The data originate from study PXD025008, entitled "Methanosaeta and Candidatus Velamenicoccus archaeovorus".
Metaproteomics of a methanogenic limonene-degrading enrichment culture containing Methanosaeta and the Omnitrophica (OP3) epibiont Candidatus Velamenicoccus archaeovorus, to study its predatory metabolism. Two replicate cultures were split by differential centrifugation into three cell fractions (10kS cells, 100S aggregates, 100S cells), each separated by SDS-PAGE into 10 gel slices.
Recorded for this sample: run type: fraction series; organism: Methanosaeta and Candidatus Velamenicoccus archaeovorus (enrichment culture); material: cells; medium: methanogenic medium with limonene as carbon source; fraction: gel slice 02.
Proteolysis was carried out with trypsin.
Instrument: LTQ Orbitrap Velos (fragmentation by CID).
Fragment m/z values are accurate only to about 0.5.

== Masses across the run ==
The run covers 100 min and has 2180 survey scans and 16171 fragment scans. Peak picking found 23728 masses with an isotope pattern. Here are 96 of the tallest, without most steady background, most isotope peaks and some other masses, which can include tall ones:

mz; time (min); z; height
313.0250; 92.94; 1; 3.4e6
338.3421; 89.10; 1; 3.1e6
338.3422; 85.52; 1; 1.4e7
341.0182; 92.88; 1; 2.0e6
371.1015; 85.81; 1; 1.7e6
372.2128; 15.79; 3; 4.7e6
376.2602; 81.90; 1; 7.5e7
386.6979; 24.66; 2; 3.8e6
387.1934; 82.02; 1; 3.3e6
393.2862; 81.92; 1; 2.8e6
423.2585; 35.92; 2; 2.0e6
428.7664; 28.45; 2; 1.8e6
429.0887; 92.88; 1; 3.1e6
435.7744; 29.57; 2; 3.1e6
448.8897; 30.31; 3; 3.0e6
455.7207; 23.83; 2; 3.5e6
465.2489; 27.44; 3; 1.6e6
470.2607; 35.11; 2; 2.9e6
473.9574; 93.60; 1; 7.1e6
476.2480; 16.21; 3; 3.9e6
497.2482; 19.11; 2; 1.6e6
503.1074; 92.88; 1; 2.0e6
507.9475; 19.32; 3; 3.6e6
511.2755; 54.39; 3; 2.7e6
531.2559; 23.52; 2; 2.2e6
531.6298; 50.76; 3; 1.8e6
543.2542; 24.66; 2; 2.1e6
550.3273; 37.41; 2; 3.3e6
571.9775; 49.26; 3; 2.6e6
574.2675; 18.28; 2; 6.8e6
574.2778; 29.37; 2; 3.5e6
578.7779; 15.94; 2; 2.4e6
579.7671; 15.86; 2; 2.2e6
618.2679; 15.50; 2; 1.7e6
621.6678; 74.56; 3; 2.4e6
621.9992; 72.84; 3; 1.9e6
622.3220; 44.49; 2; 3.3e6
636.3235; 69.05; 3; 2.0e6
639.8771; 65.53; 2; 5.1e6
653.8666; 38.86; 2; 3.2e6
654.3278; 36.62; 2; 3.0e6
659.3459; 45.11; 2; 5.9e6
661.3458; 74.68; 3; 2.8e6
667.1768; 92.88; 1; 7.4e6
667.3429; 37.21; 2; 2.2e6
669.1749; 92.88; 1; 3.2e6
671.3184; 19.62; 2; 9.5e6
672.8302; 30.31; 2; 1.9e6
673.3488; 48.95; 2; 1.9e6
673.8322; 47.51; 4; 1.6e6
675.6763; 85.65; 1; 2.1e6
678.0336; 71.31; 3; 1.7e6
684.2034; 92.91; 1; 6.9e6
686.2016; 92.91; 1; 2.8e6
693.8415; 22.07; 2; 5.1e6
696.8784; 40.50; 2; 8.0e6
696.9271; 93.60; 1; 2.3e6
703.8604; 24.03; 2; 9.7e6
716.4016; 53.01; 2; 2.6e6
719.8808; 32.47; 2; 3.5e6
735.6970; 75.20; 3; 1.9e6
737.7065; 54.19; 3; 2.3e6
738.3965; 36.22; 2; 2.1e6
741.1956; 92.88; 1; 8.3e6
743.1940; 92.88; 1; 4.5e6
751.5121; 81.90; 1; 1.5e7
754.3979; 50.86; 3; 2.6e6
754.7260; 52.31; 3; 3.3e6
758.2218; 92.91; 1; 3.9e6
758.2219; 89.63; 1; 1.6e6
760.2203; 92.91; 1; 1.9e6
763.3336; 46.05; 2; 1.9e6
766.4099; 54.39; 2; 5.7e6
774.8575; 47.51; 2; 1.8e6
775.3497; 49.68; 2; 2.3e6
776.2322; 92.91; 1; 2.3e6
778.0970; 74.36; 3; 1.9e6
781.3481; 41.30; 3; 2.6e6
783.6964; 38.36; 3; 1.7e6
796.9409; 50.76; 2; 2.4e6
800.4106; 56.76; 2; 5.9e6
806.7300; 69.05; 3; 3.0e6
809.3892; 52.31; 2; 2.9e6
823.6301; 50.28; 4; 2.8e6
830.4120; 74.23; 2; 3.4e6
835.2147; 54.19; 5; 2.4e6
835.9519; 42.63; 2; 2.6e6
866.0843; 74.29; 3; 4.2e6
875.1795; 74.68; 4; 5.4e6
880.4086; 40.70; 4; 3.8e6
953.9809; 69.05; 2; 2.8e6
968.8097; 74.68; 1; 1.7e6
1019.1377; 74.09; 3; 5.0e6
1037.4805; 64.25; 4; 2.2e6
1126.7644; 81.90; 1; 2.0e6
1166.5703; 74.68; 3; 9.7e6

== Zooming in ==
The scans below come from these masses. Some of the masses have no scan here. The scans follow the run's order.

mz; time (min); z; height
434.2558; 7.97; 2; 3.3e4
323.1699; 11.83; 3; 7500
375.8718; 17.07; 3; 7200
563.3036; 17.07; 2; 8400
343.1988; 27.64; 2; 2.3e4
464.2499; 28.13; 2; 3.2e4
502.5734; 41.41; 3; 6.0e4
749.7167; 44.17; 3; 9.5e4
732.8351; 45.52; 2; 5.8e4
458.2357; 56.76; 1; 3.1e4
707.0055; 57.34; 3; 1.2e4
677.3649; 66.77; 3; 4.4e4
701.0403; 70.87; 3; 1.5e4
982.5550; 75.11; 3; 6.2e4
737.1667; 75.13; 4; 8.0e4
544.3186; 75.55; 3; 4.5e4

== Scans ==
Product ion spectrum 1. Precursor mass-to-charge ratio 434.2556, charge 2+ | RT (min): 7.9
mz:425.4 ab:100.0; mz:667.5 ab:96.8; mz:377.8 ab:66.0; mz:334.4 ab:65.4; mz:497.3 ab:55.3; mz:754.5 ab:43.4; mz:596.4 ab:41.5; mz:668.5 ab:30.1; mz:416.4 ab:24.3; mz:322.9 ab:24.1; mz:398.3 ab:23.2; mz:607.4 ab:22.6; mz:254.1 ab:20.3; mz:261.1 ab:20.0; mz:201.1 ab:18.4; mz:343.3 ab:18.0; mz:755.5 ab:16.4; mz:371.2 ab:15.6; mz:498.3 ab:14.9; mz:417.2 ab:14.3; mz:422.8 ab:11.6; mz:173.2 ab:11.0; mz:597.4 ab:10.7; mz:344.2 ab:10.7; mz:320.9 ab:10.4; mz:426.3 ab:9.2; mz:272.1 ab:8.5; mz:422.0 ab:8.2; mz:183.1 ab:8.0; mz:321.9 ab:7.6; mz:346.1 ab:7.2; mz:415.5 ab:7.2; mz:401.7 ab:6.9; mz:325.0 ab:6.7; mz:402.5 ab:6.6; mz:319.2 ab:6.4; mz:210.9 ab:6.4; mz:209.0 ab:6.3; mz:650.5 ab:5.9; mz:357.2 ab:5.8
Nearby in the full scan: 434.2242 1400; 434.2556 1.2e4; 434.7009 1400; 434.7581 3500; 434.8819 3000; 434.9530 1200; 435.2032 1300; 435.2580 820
Matched peaks:
y2 +NK 261.1
y3 +H 398.3
y4 +V 497.3
y5 +V 596.4
y6 +A 667.5
y6^2 334.4
y7 +S 754.5
y7^2 377.8
b2 +IS 201.1
b3 +A 272.1
b4 +V 371.2
b6 +VH 607.4
y6-NH3 650.5
b2-H2O 183.1
b3-H2O 254.1
a2 173.2
a4 343.3
precursor-H2O^2 425.4
y4 M+1 498.3
y5 M+1 597.4
y6 M+1 668.5
y7 M+1 755.5
Ranked matches:
- ISAVVHNK (prob. 99%)

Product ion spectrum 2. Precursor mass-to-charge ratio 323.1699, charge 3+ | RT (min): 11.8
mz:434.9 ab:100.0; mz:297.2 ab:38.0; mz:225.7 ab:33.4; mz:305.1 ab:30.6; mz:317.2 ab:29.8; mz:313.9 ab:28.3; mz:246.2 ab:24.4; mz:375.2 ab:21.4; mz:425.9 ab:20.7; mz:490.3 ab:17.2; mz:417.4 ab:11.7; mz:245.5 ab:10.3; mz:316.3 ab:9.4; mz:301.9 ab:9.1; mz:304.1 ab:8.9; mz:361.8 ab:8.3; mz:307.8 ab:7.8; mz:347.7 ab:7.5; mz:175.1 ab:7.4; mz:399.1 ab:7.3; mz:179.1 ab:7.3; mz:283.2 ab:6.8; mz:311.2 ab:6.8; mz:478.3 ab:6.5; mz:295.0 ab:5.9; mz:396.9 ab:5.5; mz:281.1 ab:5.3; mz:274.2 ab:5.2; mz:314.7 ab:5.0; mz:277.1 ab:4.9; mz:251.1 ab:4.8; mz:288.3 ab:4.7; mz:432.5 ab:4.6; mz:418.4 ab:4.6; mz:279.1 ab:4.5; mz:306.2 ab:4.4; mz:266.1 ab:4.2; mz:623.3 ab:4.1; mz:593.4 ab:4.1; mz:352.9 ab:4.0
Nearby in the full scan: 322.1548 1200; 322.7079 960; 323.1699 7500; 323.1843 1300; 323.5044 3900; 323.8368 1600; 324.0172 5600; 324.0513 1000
Matched peaks:
y1 +R 175.1
y2 +A 246.2
y3 +E 375.2
y4 +D 490.3
y4^2 245.5
y8^2 434.9
b5 478.3
b6 +D 593.4
b6^2 297.2
b7^2 +E 361.8
y8-H2O^2 425.9
precursor-H2O^3 317.2
Ranked matches:
- VAHGLDEAR (prob. 99%)

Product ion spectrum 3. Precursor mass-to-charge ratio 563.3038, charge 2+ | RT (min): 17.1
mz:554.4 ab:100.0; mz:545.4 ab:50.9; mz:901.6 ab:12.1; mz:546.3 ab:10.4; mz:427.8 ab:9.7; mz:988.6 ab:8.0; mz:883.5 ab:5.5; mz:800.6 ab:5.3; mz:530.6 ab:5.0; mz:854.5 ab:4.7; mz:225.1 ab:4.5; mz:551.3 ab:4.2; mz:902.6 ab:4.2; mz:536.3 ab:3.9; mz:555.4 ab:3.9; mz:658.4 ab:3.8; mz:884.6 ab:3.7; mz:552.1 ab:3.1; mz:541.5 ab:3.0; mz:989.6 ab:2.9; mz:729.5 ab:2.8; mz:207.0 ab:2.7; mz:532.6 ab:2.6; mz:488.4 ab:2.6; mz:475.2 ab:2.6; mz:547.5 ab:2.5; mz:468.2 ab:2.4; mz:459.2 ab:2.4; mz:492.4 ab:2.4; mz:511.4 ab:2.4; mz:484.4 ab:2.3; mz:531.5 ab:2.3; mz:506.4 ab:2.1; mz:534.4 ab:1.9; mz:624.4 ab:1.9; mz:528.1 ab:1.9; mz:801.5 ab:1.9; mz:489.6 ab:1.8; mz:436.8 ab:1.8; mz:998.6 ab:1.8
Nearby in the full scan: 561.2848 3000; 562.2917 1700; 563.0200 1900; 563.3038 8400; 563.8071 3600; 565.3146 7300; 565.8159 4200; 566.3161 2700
Matched peaks:
y4 488.4
y7 +AVA 729.5
y8 +A 800.6
y9 +T 901.6
y10 +S 988.6
b2 +HS 225.1
b5 +TAA 468.2
y9-H2O 883.5
precursor-H2O^2 554.4
y8 M+1 801.5
y9 M+1 902.6
y10 M+1 989.6
Ranked matches:
- HSTAAVALAER (prob. 99%)

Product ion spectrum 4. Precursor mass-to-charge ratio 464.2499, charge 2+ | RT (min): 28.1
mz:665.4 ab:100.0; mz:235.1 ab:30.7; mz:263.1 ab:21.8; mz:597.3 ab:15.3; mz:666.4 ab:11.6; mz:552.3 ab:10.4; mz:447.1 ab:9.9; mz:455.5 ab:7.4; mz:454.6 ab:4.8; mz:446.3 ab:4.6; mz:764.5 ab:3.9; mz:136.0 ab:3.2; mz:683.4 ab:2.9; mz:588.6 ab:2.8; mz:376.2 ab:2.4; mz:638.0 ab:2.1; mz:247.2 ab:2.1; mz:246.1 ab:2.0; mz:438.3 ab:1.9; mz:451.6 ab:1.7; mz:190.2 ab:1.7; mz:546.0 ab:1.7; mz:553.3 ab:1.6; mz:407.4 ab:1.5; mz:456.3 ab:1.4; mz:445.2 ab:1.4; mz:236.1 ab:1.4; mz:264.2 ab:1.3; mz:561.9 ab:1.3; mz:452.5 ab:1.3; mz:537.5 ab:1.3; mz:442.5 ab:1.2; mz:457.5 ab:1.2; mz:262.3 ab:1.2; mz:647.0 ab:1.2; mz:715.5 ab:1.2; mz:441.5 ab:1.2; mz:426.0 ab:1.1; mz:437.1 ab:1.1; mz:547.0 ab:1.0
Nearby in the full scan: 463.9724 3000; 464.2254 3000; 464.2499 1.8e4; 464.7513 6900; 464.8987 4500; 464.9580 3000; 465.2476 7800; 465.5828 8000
Matched peaks:
y5 552.3
y6 +I 665.4
y7 +V 764.5
b2 +YV 263.1
b3 +I 376.2
a2 235.1
precursor-H2O^2 455.5
y5 M+1 553.3
y6 M+1 666.4
Ranked matches:
- YVINYGAK (prob. 98%)

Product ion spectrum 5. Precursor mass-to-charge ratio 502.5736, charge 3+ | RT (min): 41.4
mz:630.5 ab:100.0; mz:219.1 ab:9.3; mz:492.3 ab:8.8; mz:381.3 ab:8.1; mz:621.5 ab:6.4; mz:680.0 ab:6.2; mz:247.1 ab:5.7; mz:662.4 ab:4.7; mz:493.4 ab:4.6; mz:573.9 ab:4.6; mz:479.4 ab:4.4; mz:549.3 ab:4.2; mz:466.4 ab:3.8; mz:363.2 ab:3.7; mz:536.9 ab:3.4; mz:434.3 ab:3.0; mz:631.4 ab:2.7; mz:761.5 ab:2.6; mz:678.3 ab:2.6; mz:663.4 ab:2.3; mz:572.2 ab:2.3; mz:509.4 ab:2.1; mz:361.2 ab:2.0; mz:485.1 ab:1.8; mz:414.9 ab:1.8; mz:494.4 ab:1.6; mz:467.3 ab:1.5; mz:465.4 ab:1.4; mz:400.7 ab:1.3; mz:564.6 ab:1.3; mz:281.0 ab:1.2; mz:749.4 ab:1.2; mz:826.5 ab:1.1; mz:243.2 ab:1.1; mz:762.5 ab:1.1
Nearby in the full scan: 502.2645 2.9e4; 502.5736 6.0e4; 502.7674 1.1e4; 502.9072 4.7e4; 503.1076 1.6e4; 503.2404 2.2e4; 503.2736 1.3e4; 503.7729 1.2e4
Matched peaks:
y3 +STR 363.2
y4 +A 434.3
y5 +D 549.3
y6 +E 678.3
y9^2 +HMA 509.4
y10^2 +E 573.9
y11^2 +L 630.5
y12^2 +V 680.0
b2 +FV 247.1
b8^2 479.4
b9^2 +D 536.9
b10^2 +A 572.2
a2 219.1
Ranked matches:
- FVLEHMAEDASTR (prob. 99%)

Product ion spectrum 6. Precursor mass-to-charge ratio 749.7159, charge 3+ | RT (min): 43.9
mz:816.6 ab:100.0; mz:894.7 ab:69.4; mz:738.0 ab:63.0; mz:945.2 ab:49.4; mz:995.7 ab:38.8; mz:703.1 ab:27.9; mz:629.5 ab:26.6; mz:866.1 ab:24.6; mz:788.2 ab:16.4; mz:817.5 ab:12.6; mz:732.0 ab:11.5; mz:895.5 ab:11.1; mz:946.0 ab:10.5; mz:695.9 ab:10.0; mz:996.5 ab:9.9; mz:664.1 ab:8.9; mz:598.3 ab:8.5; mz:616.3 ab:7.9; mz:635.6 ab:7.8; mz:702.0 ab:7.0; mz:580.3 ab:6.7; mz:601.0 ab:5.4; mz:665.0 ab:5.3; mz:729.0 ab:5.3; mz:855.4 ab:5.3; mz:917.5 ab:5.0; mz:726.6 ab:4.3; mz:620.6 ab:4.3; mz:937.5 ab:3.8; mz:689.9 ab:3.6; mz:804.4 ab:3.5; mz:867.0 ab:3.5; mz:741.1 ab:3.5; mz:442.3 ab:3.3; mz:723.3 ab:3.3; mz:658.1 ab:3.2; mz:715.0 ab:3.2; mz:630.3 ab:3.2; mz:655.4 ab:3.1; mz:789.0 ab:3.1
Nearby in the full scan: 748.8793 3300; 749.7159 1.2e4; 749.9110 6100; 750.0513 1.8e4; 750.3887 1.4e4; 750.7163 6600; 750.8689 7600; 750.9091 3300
Matched peaks:
y13^2 601.0
y14^2 +G 629.5
y15^2 +F 703.1
y17^2 +AV 788.2
y18^2 +G 816.6
y19^2 +V 866.1
y20^2 +G 894.7
y21^2 +T 945.2
y22^2 +T 995.7
y22^3 664.1
b5-H2O 442.3
b7-H2O 598.3
b8-H2O 655.4
Ranked matches:
- SGLTTGVGAVFGGQSGTHITSGGAK (prob. 90%)

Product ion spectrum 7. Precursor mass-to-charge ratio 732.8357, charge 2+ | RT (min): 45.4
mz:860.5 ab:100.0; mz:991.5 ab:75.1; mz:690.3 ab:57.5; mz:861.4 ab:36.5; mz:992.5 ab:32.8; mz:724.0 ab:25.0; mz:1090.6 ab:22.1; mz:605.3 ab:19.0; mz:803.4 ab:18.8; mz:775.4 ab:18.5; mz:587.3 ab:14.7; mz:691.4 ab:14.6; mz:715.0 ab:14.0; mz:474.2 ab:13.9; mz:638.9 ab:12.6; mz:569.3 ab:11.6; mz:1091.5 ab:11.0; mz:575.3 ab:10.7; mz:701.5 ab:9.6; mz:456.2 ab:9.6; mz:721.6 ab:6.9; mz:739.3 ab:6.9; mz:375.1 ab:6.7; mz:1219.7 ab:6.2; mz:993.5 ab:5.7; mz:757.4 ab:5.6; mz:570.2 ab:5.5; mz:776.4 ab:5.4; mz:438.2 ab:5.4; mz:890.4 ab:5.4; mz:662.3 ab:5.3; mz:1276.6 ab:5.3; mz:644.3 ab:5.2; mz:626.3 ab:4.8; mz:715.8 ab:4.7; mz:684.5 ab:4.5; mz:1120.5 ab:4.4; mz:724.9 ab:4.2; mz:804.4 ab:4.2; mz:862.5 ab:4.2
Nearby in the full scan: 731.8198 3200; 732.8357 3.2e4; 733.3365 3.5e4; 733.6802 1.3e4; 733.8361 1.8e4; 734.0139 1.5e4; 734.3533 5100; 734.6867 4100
Matched peaks:
y5 575.3
y6 +D 690.3
y7 +I 803.4
y8 +G 860.5
y9 +M 991.5
y10 +V 1090.6
y11 +E 1219.7
y12 +G 1276.6
y12^2 638.9
b4 375.1
b5 +V 474.2
b6 +M 605.3
b7 +G 662.3
b8 +I 775.4
b9 +D 890.4
b11 +DD 1120.5
b5-H2O 456.2
b6-H2O 587.3
b7-H2O 644.3
b8-H2O 757.4
precursor-H2O^2 724.0
y6 M+1 691.4
b8 M+1 776.4
y7 M+1 804.4
y8 M+1 861.4
y9 M+1 992.5
y10 M+1 1091.5
Ranked matches:
- STGEVMGIDDDLGR (prob. 99%)

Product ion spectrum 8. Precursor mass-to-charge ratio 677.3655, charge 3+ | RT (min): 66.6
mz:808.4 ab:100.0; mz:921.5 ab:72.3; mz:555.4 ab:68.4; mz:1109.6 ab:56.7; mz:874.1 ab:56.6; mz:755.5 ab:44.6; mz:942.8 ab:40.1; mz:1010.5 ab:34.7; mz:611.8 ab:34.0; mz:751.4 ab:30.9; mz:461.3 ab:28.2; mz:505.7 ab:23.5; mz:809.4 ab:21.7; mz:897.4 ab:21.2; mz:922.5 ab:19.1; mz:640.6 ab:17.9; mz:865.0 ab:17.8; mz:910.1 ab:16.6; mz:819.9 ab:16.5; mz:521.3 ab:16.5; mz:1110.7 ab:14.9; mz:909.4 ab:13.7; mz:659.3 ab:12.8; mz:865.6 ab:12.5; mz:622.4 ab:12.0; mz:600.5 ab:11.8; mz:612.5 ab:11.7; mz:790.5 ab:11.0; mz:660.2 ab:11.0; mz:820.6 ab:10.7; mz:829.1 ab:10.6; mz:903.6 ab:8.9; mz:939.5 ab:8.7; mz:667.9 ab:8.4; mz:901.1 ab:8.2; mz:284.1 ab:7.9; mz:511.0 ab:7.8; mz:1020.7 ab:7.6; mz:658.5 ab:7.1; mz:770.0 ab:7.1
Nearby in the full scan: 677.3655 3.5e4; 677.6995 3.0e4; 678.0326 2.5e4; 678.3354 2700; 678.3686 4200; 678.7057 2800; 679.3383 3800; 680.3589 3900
Matched peaks:
y4 521.3
y5 +T 622.4
y6 +E 751.4
y7 +G 808.4
y8 +I 921.5
y8^2 461.3
y9 +V 1020.7
y9^2 511.0
y16^2 874.1
y17^2 +A 909.4
b3 +VLA 284.1
b9 897.4
b10 +L 1010.5
b10^2 505.7
b11 +V 1109.6
b11^2 555.4
b12^2 +I 611.8
b13^2 +G 640.6
b15^2 +ET 755.5
b16^2 +F 829.1
b18^2 +NI 942.8
y8-H2O 903.6
y16-H2O^2 865.0
b16-H2O^2 819.9
y7 M+1 809.4
y8 M+1 922.5
b11 M+1 1110.7
Ranked matches:
- VLAPN(deam)GTENLVIGETFNIK (prob. 80%)
- VLAPNGTEN(deam)LVIGETFNIK (prob. 15%)

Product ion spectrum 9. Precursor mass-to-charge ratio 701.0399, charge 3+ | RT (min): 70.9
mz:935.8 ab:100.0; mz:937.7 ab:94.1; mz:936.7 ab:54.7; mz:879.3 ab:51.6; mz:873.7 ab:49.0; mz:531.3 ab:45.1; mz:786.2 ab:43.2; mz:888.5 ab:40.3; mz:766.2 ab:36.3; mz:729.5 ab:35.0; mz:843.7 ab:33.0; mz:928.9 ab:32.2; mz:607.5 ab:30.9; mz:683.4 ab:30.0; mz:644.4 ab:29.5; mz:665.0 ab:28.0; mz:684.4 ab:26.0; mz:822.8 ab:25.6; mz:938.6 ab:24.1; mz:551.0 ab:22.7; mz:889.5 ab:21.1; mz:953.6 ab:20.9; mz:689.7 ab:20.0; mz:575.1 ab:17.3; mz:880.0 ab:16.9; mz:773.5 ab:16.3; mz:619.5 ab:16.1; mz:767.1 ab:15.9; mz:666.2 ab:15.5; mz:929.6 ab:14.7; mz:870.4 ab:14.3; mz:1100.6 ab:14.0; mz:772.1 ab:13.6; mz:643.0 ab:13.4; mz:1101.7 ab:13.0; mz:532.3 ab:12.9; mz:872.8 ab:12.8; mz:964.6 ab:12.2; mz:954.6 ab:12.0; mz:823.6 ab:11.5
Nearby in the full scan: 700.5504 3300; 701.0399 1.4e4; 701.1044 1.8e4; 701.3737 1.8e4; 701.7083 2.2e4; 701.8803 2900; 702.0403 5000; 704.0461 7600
Matched peaks:
y5 531.3
y6 +I 644.4
y8 +DE 888.5
y10^2 +FI 575.1
b10 953.6
b11 +F 1100.6
b11^2 551.0
b12^2 +I 607.5
b13^2 +D 665.0
b14^2 +E 729.5
b15^2 +I 786.2
b16^2 +D 843.7
b17^2 +A 879.3
b18^2 +I 935.8
y7 or y15^2 773.5
y5 M+1 532.3
y8 M+1 889.5
b10 M+1 954.6
Ranked matches:
- LAYAHGGAIVFIDEIDAIGR (prob. 90%)

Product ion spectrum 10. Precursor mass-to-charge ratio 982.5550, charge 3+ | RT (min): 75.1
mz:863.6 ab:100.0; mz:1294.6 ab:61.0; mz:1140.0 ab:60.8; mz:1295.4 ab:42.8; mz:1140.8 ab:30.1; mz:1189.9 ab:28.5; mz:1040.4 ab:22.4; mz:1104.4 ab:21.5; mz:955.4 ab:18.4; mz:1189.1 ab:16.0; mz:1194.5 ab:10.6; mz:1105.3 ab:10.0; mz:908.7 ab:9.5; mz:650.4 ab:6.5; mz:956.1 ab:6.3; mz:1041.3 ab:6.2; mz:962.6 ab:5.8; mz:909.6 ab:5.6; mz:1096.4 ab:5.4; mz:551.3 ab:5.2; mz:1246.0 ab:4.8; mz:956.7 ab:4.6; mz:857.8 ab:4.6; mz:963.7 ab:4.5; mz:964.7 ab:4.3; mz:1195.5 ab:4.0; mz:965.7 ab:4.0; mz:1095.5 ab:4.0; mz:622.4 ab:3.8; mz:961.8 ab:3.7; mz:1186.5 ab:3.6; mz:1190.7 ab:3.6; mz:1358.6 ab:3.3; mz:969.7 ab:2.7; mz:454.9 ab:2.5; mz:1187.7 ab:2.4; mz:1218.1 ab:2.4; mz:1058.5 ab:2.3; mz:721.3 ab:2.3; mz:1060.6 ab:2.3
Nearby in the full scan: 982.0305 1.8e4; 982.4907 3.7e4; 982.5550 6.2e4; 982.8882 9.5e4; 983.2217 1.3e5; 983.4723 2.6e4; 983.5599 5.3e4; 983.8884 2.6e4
Matched peaks:
y8 908.7
y8^2 454.9
y10 +YD 1186.5
y17^2 955.4
y19^2 +LG 1040.4
y20^2 +Q 1104.4
y21^2 +A 1140.0
y22^2 +V 1189.1
y23^2 +L 1246.0
y24^2 +P 1294.6
y24^3 863.6
y26^2 +GA 1358.6
b6-H2O 551.3
y8 M+1 909.6
y10 M+1 1187.7
Ranked matches:
- ETGAPLVAQLGPGILTQIYDGIQRPLPK (prob. 90%)

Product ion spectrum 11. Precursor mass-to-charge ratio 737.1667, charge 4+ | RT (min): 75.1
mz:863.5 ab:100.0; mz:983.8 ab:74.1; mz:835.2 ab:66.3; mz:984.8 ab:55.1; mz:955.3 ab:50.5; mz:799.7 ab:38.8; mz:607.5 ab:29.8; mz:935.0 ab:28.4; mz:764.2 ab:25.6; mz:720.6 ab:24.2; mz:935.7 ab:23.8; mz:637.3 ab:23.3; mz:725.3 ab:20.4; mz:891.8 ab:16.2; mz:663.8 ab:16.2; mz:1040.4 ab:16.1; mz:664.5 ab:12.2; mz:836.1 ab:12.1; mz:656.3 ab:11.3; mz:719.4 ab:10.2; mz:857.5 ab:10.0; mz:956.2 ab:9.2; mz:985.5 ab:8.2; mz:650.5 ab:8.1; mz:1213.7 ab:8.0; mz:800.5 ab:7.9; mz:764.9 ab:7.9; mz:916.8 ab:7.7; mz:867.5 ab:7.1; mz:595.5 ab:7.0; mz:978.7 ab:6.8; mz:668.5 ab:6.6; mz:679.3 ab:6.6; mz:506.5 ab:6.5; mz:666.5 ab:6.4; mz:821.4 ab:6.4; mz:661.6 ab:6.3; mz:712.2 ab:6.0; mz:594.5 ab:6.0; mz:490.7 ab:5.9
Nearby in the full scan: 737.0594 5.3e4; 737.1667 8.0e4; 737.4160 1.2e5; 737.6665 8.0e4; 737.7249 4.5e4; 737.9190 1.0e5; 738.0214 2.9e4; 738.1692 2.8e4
Same neutral mass as scan 10, in a different charge state and at about the same time. The peaks in common include that scan's y17^2, y19^2 and y24^3.
Matched peaks:
y13^2 764.9
y14^2 +L 821.4
y17^2 +PGI 955.3
y17^3 637.3
y18^2 +G 983.8
y18^3 656.3
y19^2 +L 1040.4
y24^3 863.5
b7 668.5
b9 +AQ 867.5
Ranked matches:
- ETGAPLVAQLGPGILTQIYDGIQRPLPK (prob. 90%)

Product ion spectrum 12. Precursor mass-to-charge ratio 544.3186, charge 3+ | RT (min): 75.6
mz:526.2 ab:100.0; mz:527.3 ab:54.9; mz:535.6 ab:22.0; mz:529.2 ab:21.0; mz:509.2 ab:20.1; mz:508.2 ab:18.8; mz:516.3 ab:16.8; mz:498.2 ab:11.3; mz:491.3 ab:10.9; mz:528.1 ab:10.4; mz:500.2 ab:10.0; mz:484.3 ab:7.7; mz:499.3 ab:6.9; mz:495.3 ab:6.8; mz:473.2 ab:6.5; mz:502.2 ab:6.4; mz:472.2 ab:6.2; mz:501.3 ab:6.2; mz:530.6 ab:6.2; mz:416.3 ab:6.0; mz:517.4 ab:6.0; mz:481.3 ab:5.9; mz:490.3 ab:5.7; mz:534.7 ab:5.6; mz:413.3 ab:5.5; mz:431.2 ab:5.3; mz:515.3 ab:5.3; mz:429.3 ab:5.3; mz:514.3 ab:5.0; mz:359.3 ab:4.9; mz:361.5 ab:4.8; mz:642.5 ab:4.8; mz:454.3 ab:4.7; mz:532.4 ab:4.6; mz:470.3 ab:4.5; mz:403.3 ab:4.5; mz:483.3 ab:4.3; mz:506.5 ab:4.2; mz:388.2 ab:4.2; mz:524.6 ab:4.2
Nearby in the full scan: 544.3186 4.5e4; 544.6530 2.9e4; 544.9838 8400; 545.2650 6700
Matched peaks:
y3 +LVK 359.3
y4 +G 416.3
y5 +L 529.2
y6 +I 642.5
b4 484.3
Ranked matches:
- QIEINIDYILGLVK (prob. 85%)
- anything else (prob. 15%)

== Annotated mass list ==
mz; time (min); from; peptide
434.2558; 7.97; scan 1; ISAVVHNK
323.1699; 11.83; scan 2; VAHGLDEAR
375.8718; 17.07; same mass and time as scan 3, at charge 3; HSTAAVALAER
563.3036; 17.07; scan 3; HSTAAVALAER
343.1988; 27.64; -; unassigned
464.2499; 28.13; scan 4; YVINYGAK
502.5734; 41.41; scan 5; FVLEHMAEDASTR
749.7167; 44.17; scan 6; SGLTTGVGAVFGGQSGTHITSGGAK
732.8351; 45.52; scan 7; STGEVMGIDDDLGR
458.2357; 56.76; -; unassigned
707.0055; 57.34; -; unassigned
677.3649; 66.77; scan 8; VLAPN(deam)GTENLVIGETFNIK (site uncertain)
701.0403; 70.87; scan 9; LAYAHGGAIVFIDEIDAIGR
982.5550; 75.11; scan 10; ETGAPLVAQLGPGILTQIYDGIQRPLPK
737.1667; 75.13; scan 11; ETGAPLVAQLGPGILTQIYDGIQRPLPK
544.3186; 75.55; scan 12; QIEINIDYILGLVK